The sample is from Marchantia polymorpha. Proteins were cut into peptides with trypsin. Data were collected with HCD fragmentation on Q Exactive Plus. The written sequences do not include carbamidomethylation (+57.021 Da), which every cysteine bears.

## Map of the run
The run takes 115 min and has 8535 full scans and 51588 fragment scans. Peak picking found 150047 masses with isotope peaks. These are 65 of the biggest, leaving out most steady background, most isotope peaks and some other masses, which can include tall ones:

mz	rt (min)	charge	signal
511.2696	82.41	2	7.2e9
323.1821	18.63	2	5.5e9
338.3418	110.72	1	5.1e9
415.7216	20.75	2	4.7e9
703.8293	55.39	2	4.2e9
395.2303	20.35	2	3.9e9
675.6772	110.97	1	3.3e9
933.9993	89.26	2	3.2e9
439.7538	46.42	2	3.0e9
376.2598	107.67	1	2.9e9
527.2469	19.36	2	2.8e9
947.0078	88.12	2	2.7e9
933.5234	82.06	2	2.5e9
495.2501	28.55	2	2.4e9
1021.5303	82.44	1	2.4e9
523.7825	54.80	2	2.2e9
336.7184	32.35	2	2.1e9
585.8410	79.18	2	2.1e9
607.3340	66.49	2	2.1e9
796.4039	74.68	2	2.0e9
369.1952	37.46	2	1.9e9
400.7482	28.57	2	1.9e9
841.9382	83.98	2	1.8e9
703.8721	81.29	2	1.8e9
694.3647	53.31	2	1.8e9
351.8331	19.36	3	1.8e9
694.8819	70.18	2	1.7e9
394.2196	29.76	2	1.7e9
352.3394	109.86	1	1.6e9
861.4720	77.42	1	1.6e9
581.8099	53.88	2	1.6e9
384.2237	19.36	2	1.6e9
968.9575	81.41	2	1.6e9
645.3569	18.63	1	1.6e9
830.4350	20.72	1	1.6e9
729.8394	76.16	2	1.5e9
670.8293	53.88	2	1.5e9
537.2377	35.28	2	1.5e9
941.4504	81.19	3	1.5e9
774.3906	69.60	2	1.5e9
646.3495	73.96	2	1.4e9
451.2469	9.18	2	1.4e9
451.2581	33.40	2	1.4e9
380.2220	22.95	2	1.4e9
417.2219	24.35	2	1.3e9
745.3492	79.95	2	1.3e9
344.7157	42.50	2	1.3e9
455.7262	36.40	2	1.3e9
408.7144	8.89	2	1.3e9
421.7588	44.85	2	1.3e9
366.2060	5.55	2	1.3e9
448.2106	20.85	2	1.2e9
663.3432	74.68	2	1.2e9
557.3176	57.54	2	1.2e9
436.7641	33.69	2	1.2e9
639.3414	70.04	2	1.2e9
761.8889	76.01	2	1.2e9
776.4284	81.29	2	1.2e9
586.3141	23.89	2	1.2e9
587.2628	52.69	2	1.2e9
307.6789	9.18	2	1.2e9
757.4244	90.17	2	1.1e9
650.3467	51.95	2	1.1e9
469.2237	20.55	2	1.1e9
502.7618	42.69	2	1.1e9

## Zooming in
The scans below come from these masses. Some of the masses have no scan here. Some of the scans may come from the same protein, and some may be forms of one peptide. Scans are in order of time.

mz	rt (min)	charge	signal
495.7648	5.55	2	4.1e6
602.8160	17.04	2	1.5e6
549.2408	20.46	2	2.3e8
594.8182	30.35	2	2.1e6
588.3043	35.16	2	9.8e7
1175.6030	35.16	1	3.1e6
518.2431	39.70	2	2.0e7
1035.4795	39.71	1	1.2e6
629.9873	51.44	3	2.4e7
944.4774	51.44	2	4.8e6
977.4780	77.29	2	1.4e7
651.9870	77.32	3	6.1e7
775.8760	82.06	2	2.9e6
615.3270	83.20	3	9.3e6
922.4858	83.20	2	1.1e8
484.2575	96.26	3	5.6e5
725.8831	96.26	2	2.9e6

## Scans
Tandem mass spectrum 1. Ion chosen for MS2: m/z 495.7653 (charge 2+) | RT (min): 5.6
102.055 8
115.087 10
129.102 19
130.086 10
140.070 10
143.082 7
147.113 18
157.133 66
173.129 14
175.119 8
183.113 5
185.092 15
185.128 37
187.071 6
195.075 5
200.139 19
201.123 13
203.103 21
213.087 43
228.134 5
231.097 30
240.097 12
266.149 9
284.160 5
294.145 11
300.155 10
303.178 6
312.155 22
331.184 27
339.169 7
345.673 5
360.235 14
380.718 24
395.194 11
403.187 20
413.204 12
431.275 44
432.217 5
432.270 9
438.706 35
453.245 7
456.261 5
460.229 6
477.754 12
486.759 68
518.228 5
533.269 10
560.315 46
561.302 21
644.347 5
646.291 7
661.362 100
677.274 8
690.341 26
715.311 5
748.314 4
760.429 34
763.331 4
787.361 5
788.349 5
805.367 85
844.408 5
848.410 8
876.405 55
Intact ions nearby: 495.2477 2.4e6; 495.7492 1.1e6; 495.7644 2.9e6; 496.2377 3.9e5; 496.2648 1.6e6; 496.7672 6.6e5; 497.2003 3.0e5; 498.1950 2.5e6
Best match: ETVTEAGRK, 0.99
Interpreted peaks:
m/z 147.113: y1 +K
m/z 360.235: y3 +GR
m/z 431.275: y4 +A
m/z 560.315: y5 +E
m/z 661.362: y6 +T
m/z 331.184: y6++
m/z 760.429: y7 +V
m/z 380.718: y7++
m/z 231.097: b2 +ET
m/z 844.408: b8
m/z 129.102: y1-H2O
m/z 130.086: y1-NH3
m/z 213.087: b2-H2O
m/z 312.155: b3-H2O
m/z 413.204: b4-H2O
m/z 102.055: a1
m/z 203.103: a2
m/z 486.759: precursor-H2O++
m/z 173.129: int TV-CO
m/z 183.113: int TV-H2O
m/z 201.123: int TV
Probably co-isolated: LADEEREK (2+, m/z 495.25): b2 185.128, b3 300.155, y4 561.302, y5 690.341, y6 805.367, y7 876.405

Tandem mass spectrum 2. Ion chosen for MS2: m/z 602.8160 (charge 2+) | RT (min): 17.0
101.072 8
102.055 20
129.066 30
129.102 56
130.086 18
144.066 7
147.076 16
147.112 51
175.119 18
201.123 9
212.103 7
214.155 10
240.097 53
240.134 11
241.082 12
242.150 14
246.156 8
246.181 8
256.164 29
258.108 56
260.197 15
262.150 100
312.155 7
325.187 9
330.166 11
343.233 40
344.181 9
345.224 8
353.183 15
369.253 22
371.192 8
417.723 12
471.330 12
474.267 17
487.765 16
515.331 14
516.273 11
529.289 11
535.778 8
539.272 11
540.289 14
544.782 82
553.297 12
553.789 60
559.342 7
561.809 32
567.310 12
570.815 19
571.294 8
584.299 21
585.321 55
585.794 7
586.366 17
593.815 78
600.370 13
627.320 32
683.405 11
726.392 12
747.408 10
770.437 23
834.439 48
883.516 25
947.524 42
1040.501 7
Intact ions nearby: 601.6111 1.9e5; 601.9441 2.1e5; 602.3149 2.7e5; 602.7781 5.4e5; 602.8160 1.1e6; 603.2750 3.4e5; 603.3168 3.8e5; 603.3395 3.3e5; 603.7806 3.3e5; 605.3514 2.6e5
Best match: EQLSM(+15.99)EKPVK, 0.99
Interpreted peaks:
m/z 147.112: y1 +K
m/z 246.181: y2 +V
m/z 343.233: y3 +P
m/z 471.330: y4 +K
m/z 600.370: y5 +E
m/z 747.408: y6 +M(+15.99)
m/z 834.439: y7 +S
m/z 417.723: y7++
m/z 947.524: y8 +L
m/z 474.267: y8++
m/z 258.108: b2 +EQ
m/z 371.192: b3 +L
m/z 129.102: y1-H2O
m/z 130.086: y1-NH3
m/z 683.405: y6-CH4SO
m/z 770.437: y7-CH4SO
m/z 529.289: y9-H2O++
m/z 240.097: b2-H2O
m/z 241.082: b2-NH3
m/z 353.183: b3-H2O
m/z 1040.501: b9-H2O
m/z 102.055: a1
m/z 570.815: precursor-CH4SO++
m/z 593.815: precursor-H2O++
m/z 101.072: immonium Q

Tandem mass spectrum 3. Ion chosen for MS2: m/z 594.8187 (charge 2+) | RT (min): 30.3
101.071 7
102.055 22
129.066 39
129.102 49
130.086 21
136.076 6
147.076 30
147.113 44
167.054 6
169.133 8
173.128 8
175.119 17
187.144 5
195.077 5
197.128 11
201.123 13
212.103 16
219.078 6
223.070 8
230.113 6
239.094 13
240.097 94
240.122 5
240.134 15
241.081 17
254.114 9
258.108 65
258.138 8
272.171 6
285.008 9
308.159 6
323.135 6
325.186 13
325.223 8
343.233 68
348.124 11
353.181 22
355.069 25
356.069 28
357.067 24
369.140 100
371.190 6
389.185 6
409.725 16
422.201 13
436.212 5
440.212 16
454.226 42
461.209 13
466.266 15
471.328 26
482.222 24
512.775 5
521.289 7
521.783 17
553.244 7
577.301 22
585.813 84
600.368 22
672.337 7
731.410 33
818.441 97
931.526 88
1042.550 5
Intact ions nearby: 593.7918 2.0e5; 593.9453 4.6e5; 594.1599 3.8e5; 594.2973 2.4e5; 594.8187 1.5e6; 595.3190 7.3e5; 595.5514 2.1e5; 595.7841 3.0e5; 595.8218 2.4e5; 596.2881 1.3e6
Compared with scan 2, the neutral mass is about 15.99 Da lighter. The peaks in common include scan 2's b2, b3, y1, y3, y4 and y5. Shifted by that mass, divided by the ion's charge: that scan's y6 to 731.410, y7 to 818.441, y7++ to 409.725, y8 to 931.526, y8++ to 466.266.
Best match: EQLSMEKPVK, 0.99
Interpreted peaks:
m/z 147.113: y1 +K
m/z 343.233: y3 +PV
m/z 471.328: y4 +K
m/z 600.368: y5 +E
m/z 731.410: y6 +M
m/z 818.441: y7 +S
m/z 409.725: y7++
m/z 931.526: y8 +L
m/z 466.266: y8++
m/z 258.108: b2 +EQ
m/z 371.190: b3 +L
m/z 129.102: y1-H2O
m/z 130.086: y1-NH3
m/z 325.223: y3-H2O
m/z 1042.550: y9-NH3
m/z 521.289: y9-H2O++
m/z 521.783: y9-NH3++
m/z 240.097: b2-H2O
m/z 241.081: b2-NH3
m/z 353.181: b3-H2O
m/z 440.212: b4-H2O
m/z 102.055: a1
m/z 230.113: a2
m/z 585.813: precursor-H2O++
m/z 169.133: int PV-CO
m/z 173.128: int LS-CO
m/z 197.128: int PV
m/z 201.123: int LS
m/z 219.078: int SM
m/z 348.124: int SME
m/z 389.185: int MEK
m/z 461.209: int LSME
m/z 101.071: immonium Q

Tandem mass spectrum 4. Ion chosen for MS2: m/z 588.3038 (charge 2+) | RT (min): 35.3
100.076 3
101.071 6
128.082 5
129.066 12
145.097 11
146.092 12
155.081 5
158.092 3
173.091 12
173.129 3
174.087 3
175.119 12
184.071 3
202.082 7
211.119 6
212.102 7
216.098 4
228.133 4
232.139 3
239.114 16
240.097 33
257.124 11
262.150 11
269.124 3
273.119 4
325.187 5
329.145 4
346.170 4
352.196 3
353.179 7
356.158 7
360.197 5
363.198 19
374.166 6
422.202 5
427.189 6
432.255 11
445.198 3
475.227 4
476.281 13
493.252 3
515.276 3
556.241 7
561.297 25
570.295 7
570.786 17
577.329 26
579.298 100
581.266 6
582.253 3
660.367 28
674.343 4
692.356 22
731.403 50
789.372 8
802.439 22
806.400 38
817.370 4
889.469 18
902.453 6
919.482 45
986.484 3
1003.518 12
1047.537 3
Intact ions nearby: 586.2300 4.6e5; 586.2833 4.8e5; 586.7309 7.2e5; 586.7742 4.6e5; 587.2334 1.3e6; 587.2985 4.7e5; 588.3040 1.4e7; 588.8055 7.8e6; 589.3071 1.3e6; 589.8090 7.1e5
Best match: QQLNDTLTSR, 0.99
Interpreted peaks:
m/z 175.119: y1 +R
m/z 262.150: y2 +S
m/z 363.198: y3 +T
m/z 476.281: y4 +L
m/z 577.329: y5 +T
m/z 692.356: y6 +D
m/z 806.400: y7 +N
m/z 919.482: y8 +L
m/z 1047.537: y9 +Q
m/z 257.124: b2 +QQ
m/z 158.092: y1-NH3
m/z 346.170: y3-NH3
m/z 674.343: y6-H2O
m/z 789.372: y7-NH3
m/z 902.453: y8-NH3
m/z 239.114: b2-H2O
m/z 240.097: b2-NH3
m/z 352.196: b3-H2O
m/z 353.179: b3-NH3
m/z 581.266: b5-H2O
m/z 582.253: b5-NH3
m/z 101.071: a1
m/z 579.298: precursor-H2O++
m/z 228.133: int LN

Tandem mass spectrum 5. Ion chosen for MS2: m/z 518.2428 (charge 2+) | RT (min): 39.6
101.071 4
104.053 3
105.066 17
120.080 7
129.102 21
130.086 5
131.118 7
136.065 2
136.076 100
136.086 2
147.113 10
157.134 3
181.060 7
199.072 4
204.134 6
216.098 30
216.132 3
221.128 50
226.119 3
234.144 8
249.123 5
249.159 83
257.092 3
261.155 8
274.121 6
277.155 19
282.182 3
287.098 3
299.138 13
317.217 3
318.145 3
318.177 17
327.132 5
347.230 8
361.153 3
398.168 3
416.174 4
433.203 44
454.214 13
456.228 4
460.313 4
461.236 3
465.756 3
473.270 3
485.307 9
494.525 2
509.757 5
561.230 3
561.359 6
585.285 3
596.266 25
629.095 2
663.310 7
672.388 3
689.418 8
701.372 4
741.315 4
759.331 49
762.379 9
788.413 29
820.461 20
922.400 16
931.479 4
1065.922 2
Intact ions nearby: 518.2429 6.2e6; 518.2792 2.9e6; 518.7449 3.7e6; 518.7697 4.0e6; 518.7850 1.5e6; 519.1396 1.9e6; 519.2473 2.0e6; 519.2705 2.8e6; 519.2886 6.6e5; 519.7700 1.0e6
Best match: LYYYN(+0.98)GNK, 0.99
Interpreted peaks:
m/z 147.113: y1 +K
m/z 261.155: y2 +N
m/z 318.177: y3 +G
m/z 433.203: y4 +N(+0.98)
m/z 596.266: y5 +Y
m/z 759.331: y6 +Y
m/z 922.400: y7 +Y
m/z 277.155: b2 +LY
m/z 129.102: y1-H2O
m/z 130.086: y1-NH3
m/z 416.174: y4-NH3
m/z 249.159: a2
m/z 287.098: int N(+0.98)GN
m/z 299.138: int YY-CO
m/z 327.132: int YY
m/z 136.076: immonium Y

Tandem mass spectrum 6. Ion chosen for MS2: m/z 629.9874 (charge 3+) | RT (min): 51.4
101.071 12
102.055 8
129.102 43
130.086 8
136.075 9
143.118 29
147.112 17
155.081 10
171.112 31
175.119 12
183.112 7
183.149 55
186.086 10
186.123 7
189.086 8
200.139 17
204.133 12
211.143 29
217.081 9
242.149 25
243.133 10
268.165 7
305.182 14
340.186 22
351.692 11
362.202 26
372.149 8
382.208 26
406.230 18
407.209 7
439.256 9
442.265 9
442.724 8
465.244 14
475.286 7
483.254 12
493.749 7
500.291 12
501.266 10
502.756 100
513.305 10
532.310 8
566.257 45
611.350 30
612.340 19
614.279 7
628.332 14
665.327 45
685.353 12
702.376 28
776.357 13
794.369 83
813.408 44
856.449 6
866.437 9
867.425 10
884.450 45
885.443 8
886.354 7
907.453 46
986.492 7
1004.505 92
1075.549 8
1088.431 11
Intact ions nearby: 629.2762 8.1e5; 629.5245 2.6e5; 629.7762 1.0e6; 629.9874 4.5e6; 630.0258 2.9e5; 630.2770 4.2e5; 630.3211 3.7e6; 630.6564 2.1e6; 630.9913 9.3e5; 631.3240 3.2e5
Best match: AKLEADGQAPLEVCTTGK, 0.99
Interpreted peaks:
m/z 147.112: y1 +K
m/z 204.133: y2 +G
m/z 305.182: y3 +T
m/z 406.230: y4 +T
m/z 566.257: y5 +C
m/z 665.327: y6 +V
m/z 794.369: y7 +E
m/z 907.453: y8 +L
m/z 1004.505: y9 +P
m/z 502.756: y9++
m/z 1075.549: y10 +A
m/z 200.139: b2 +AK
m/z 442.265: b4 +LE
m/z 513.305: b5 +A
m/z 628.332: b6 +D
m/z 685.353: b7 +G
m/z 813.408: b8 +Q
m/z 407.209: b8++
m/z 884.450: b9 +A
m/z 442.724: b9++
m/z 129.102: y1-H2O
m/z 130.086: y1-NH3
m/z 186.123: y2-H2O
m/z 776.357: y7-H2O
m/z 986.492: y9-H2O
m/z 493.749: y9-H2O++
m/z 183.112: b2-NH3
m/z 866.437: b9-H2O
m/z 867.425: b9-NH3
m/z 856.449: a9
m/z 183.149: int PL-CO
m/z 186.086: int GQ
m/z 211.143: int PL
m/z 243.133: int LE
m/z 340.186: int PLE
m/z 372.149: int ADGQ
m/z 439.256: int PLEV
m/z 101.071: immonium Q
m/z 102.055: immonium E

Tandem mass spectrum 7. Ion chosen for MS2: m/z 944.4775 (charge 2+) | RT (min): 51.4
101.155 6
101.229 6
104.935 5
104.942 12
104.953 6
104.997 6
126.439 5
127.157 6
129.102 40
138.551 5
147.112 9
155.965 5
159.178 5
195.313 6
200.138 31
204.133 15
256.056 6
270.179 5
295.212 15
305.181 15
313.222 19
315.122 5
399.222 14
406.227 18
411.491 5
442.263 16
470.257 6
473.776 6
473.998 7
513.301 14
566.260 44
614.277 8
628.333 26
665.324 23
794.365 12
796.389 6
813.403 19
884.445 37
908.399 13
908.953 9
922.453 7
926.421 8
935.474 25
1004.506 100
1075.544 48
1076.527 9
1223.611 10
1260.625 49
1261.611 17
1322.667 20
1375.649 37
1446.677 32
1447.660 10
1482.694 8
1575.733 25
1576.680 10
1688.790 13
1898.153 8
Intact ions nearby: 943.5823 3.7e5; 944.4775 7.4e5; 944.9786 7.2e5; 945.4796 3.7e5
Same neutral mass as scan 6, at another charge and at about the same time. The peaks in common include scan 6's y2, y3, y4, y5, y6, y7, y9 and y10.
Best match: AKLEADGQAPLEVCTTGK, 0.99
Interpreted peaks:
m/z 147.112: y1 +K
m/z 204.133: y2 +G
m/z 305.181: y3 +T
m/z 406.227: y4 +T
m/z 566.260: y5 +C
m/z 665.324: y6 +V
m/z 794.365: y7 +E
m/z 1004.506: y9 +PL
m/z 1075.544: y10 +A
m/z 1260.625: y12 +GQ
m/z 1375.649: y13 +D
m/z 1446.677: y14 +A
m/z 1575.733: y15 +E
m/z 1688.790: y16 +L
m/z 908.953: y17++ +K
m/z 200.138: b2 +AK
m/z 313.222: b3 +L
m/z 442.263: b4 +E
m/z 513.301: b5 +A
m/z 628.333: b6 +D
m/z 813.403: b8 +GQ
m/z 884.445: b9 +A
m/z 1223.611: b12 +PLE
m/z 1322.667: b13 +V
m/z 129.102: y1-H2O
m/z 295.212: b3-H2O
m/z 796.389: b8-NH3
m/z 935.474: precursor-H2O++

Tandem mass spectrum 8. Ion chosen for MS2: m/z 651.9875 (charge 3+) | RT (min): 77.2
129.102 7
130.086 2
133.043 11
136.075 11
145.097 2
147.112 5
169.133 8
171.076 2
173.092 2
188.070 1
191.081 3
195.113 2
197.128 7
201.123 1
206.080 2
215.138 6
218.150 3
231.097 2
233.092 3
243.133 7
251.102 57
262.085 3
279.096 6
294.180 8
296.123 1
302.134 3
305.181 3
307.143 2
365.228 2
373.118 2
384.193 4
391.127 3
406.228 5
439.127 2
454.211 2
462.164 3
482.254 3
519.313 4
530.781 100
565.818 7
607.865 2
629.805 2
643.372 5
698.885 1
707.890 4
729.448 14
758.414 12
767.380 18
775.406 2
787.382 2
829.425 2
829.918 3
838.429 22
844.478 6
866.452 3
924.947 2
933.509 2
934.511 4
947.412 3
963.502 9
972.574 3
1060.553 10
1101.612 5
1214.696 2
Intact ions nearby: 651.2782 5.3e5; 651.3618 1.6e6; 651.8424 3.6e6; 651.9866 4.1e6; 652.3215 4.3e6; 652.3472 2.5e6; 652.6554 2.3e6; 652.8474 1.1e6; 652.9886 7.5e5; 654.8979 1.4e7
Best match: DYCTEALEKDPLLTSAK, 0.99
Interpreted peaks:
m/z 147.112: y1 +K
m/z 218.150: y2 +A
m/z 305.181: y3 +S
m/z 406.228: y4 +T
m/z 519.313: y5 +L
m/z 729.448: y7 +PL
m/z 365.228: y7++
m/z 844.478: y8 +D
m/z 972.574: y9 +K
m/z 1101.612: y10 +E
m/z 1214.696: y11 +L
m/z 643.372: y12++ +A
m/z 707.890: y13++ +E
m/z 758.414: y14++ +T
m/z 838.429: y15++ +C
m/z 279.096: b2 +DY
m/z 439.127: b3 +C
m/z 129.102: y1-H2O
m/z 130.086: y1-NH3
m/z 201.123: y2-NH3
m/z 698.885: y13-H2O++
m/z 829.425: y15-H2O++
m/z 829.918: y15-NH3++
m/z 251.102: a2
m/z 197.128: int LT-H2O
m/z 215.138: int LT
m/z 231.097: int TE
m/z 243.133: int LE
m/z 262.085: int CT
m/z 302.134: int TEA
m/z 373.118: int CTE-H2O
m/z 391.127: int CTE
m/z 462.164: int CTEA
m/z 133.043: immonium C(cam)
m/z 136.075: immonium Y

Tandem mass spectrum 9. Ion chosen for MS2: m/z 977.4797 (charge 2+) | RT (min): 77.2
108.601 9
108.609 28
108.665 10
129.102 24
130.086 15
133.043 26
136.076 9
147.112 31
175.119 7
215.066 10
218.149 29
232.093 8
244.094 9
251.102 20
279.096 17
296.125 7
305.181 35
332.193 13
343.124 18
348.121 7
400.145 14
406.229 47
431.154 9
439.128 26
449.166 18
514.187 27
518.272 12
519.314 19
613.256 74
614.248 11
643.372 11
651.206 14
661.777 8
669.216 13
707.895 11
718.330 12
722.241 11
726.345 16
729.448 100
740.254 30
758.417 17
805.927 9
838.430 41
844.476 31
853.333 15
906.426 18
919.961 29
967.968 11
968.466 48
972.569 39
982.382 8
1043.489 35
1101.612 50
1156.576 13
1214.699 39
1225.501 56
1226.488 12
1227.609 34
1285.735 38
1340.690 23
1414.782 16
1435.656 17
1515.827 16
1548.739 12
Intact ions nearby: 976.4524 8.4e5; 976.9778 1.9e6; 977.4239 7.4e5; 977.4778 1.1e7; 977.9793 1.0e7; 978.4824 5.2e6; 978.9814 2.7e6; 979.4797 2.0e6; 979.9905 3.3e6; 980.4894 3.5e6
Same neutral mass as scan 8, at another charge and at about the same time. Shared peaks include that scan's y8, y9, y10, y11, y12++, y13++, y14++ and y15++.
Best match: DYCTEALEKDPLLTSAK, 0.99
Interpreted peaks:
m/z 147.112: y1 +K
m/z 218.149: y2 +A
m/z 305.181: y3 +S
m/z 406.229: y4 +T
m/z 519.314: y5 +L
m/z 729.448: y7 +PL
m/z 844.476: y8 +D
m/z 972.569: y9 +K
m/z 1101.612: y10 +E
m/z 1214.699: y11 +L
m/z 1285.735: y12 +A
m/z 643.372: y12++
m/z 1414.782: y13 +E
m/z 707.895: y13++
m/z 1515.827: y14 +T
m/z 758.417: y14++
m/z 838.430: y15++ +C
m/z 919.961: y16++ +Y
m/z 279.096: b2 +DY
m/z 439.128: b3 +C
m/z 669.216: b5 +TE
m/z 740.254: b6 +A
m/z 853.333: b7 +L
m/z 982.382: b8 +E
m/z 1225.501: b10 +KD
m/z 613.256: b10++
m/z 661.777: b11++ +P
m/z 718.330: b12++ +L
m/z 129.102: y1-H2O
m/z 130.086: y1-NH3
m/z 651.206: b5-H2O
m/z 722.241: b6-H2O
m/z 251.102: a2
m/z 968.466: precursor-H2O++
m/z 133.043: immonium C(cam)
m/z 136.076: immonium Y

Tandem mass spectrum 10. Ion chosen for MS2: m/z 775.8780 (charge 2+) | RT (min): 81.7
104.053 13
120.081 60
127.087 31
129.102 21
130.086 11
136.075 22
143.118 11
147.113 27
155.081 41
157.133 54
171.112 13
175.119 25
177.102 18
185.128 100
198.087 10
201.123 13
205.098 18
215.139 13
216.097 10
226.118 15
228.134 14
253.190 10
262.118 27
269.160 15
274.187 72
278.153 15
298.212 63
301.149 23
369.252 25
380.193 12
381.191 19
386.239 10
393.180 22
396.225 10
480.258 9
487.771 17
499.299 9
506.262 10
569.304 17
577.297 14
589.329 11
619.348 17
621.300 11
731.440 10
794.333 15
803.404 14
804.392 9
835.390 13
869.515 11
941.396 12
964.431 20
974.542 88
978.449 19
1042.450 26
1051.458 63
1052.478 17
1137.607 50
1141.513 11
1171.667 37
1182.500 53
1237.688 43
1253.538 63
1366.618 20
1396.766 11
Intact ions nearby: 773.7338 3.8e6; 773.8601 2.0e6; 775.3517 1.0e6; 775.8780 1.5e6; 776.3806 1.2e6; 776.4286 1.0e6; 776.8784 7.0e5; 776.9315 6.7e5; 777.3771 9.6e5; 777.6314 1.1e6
Best match: ALLAMSEEEALDMK, 0.99
Interpreted peaks:
m/z 147.113: y1 +K
m/z 278.153: y2 +M
m/z 393.180: y3 +D
m/z 506.262: y4 +L
m/z 577.297: y5 +A
m/z 835.390: y7 +EE
m/z 964.431: y8 +E
m/z 1051.458: y9 +S
m/z 1182.500: y10 +M
m/z 1253.538: y11 +A
m/z 1366.618: y12 +L
m/z 185.128: b2 +AL
m/z 298.212: b3 +L
m/z 369.252: b4 +A
m/z 129.102: y1-H2O
m/z 130.086: y1-NH3
m/z 157.133: a2
m/z 104.053: immonium M

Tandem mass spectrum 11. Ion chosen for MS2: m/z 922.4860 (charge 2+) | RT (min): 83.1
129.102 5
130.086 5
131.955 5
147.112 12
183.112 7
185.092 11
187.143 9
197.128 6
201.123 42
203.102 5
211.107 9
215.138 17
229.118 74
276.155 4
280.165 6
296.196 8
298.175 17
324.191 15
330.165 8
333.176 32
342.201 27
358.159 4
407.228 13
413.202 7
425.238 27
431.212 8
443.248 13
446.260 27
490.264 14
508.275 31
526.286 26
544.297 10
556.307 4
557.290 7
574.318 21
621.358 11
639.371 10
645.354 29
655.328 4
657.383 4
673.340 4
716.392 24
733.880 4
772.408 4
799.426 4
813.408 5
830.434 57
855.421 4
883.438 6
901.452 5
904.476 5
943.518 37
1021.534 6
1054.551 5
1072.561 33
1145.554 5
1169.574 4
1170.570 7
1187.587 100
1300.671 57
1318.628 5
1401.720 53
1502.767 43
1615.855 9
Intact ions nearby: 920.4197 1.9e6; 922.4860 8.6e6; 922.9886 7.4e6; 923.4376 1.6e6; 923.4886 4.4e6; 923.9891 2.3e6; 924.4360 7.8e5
Best match: EVLTTLDELNAAQLGEK, 0.99
Interpreted peaks:
m/z 147.112: y1 +K
m/z 276.155: y2 +E
m/z 333.176: y3 +G
m/z 446.260: y4 +L
m/z 574.318: y5 +Q
m/z 645.354: y6 +A
m/z 716.392: y7 +A
m/z 830.434: y8 +N
m/z 943.518: y9 +L
m/z 1072.561: y10 +E
m/z 1187.587: y11 +D
m/z 1300.671: y12 +L
m/z 1401.720: y13 +T
m/z 1502.767: y14 +T
m/z 1615.855: y15 +L
m/z 229.118: b2 +EV
m/z 342.201: b3 +L
m/z 443.248: b4 +T
m/z 544.297: b5 +T
m/z 657.383: b6 +L
m/z 772.408: b7 +D
m/z 901.452: b8 +E
m/z 129.102: y1-H2O
m/z 130.086: y1-NH3
m/z 556.307: y5-H2O
m/z 557.290: y5-NH3
m/z 813.408: y8-NH3
m/z 1054.551: y10-H2O
m/z 1169.574: y11-H2O
m/z 1170.570: y11-NH3
m/z 799.426: y15-H2O++
m/z 211.107: b2-H2O
m/z 324.191: b3-H2O
m/z 425.238: b4-H2O
m/z 526.286: b5-H2O
m/z 639.371: b6-H2O
m/z 883.438: b8-H2O
m/z 201.123: a2
m/z 185.092: int TT-H2O
m/z 187.143: int LT-CO
m/z 197.128: int LT-H2O
m/z 203.102: int TT
m/z 215.138: int LT
m/z 330.165: int TLD
m/z 358.159: int LDE
m/z 431.212: int TTLD

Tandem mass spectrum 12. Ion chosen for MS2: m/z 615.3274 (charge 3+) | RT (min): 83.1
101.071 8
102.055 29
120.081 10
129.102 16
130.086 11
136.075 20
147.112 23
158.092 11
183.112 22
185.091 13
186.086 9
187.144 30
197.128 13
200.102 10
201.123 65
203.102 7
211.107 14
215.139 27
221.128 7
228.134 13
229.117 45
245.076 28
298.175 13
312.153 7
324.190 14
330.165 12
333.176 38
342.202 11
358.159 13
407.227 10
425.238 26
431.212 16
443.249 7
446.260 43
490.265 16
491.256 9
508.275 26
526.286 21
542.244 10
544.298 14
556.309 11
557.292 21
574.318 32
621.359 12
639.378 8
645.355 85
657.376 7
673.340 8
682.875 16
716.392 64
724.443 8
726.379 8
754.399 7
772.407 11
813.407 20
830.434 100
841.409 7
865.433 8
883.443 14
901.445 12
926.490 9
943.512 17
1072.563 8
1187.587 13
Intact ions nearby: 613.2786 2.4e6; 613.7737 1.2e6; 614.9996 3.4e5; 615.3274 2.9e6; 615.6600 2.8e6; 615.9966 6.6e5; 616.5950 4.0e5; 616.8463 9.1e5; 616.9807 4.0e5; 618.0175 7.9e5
The same neutral mass as scan 11, in a different charge state and at about the same time. The peaks in common include scan 11's y4, y5, y6, y7, y8, y9, y10 and y11.
Best match: EVLTTLDELNAAQLGEK, 0.99
Interpreted peaks:
m/z 147.112: y1 +K
m/z 333.176: y3 +GE
m/z 446.260: y4 +L
m/z 574.318: y5 +Q
m/z 645.355: y6 +A
m/z 716.392: y7 +A
m/z 830.434: y8 +N
m/z 943.512: y9 +L
m/z 1072.563: y10 +E
m/z 1187.587: y11 +D
m/z 229.117: b2 +EV
m/z 342.202: b3 +L
m/z 443.249: b4 +T
m/z 544.298: b5 +T
m/z 657.376: b6 +L
m/z 772.407: b7 +D
m/z 901.445: b8 +E
m/z 129.102: y1-H2O
m/z 130.086: y1-NH3
m/z 556.309: y5-H2O
m/z 557.292: y5-NH3
m/z 813.407: y8-NH3
m/z 926.490: y9-NH3
m/z 211.107: b2-H2O
m/z 324.190: b3-H2O
m/z 425.238: b4-H2O
m/z 526.286: b5-H2O
m/z 754.399: b7-H2O
m/z 883.443: b8-H2O
m/z 102.055: a1
m/z 201.123: a2
m/z 158.092: int NA-CO
m/z 185.091: int TT-H2O
m/z 186.086: int NA
m/z 187.144: int LT-CO
m/z 197.128: int LT-H2O
m/z 200.102: int AQ
m/z 203.102: int TT
m/z 215.139: int LT
m/z 228.134: int LN
m/z 245.076: int DE
m/z 312.153: int TLD-H2O
m/z 330.165: int TLD
m/z 358.159: int LDE
m/z 431.212: int TTLD
m/z 101.071: immonium Q

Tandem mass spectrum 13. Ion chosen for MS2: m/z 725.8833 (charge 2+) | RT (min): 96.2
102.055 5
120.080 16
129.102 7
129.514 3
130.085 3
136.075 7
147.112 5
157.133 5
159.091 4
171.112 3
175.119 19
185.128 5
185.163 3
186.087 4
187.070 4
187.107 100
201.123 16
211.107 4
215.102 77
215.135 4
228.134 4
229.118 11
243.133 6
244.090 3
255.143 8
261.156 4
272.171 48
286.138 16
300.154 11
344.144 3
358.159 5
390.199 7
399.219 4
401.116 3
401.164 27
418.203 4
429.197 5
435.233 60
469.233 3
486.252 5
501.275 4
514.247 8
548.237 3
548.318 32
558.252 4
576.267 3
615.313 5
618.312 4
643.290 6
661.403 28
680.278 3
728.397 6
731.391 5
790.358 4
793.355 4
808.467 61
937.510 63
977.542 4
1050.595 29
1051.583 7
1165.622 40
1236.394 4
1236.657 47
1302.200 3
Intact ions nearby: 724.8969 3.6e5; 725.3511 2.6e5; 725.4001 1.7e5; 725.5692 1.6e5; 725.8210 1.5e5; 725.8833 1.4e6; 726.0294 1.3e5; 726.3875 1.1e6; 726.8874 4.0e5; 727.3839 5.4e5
Best match: DVADLEFLLYPR, 0.99
Interpreted peaks:
m/z 175.119: y1 +R
m/z 272.171: y2 +P
m/z 435.233: y3 +Y
m/z 548.318: y4 +L
m/z 661.403: y5 +L
m/z 808.467: y6 +F
m/z 937.510: y7 +E
m/z 1050.595: y8 +L
m/z 1165.622: y9 +D
m/z 1236.657: y10 +A
m/z 215.102: b2 +DV
m/z 286.138: b3 +A
m/z 401.164: b4 +D
m/z 514.247: b5 +L
m/z 643.290: b6 +E
m/z 790.358: b7 +F
m/z 255.143: y2-NH3
m/z 418.203: y3-NH3
m/z 187.107: a2
m/z 486.252: a5
m/z 171.112: int VA
m/z 187.070: int AD
m/z 201.123: int DL-CO
m/z 229.118: int DL
m/z 243.133: int LE
m/z 261.156: int FL
m/z 300.154: int ADL
m/z 358.159: int DLE
m/z 390.199: int LEF
m/z 399.219: int VADL
m/z 429.197: int ADLE
m/z 102.055: immonium E
m/z 120.080: immonium F
m/z 136.075: immonium Y

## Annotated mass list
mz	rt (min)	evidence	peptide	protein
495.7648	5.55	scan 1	ETVTEAGRK	glycine--tRNA ligase (A0A176WKK4)
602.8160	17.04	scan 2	EQLSM(+15.99)EKPVK	glycine--tRNA ligase (A0A176WKK4)
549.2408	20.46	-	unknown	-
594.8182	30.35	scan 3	EQLSMEKPVK	glycine--tRNA ligase (A0A176WKK4)
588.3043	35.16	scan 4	QQLNDTLTSR	glycine--tRNA ligase (A0A176WKK4)
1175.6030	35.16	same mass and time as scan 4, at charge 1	QQLNDTLTSR	glycine--tRNA ligase (A0A176WKK4)
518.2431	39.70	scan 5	LYYYN(+0.98)GNK	glycine--tRNA ligase (A0A176WKK4)
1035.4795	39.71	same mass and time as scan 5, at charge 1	LYYYN(+0.98)GNK	glycine--tRNA ligase (A0A176WKK4)
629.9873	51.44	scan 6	AKLEADGQAPLEVCTTGK	glycine--tRNA ligase (A0A176WKK4)
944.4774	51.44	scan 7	AKLEADGQAPLEVCTTGK	glycine--tRNA ligase (A0A176WKK4)
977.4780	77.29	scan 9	DYCTEALEKDPLLTSAK	glycine--tRNA ligase (A0A176WKK4)
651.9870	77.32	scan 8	DYCTEALEKDPLLTSAK	glycine--tRNA ligase (A0A176WKK4)
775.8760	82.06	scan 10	ALLAMSEEEALDMK	glycine--tRNA ligase (A0A176WKK4)
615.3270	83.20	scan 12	EVLTTLDELNAAQLGEK	glycine--tRNA ligase (A0A176WKK4)
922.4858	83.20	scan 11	EVLTTLDELNAAQLGEK	glycine--tRNA ligase (A0A176WKK4)
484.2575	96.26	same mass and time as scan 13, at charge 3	DVADLEFLLYPR	glycine--tRNA ligase (A0A176WKK4)
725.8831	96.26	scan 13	DVADLEFLLYPR	glycine--tRNA ligase (A0A176WKK4)

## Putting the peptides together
- Scans 1, 2, 3, 4, 5, 6, 7, 8, 9, 10, 11, 12 and 13: 9 peptides of glycine--tRNA ligase (AXG93_2852s1130, A0A176WKK4). These scans cover residues 82-91, 180-196, 202-218, 272-279, 328-339, 341-350, 479-510 and 524-532 of its 696 residues.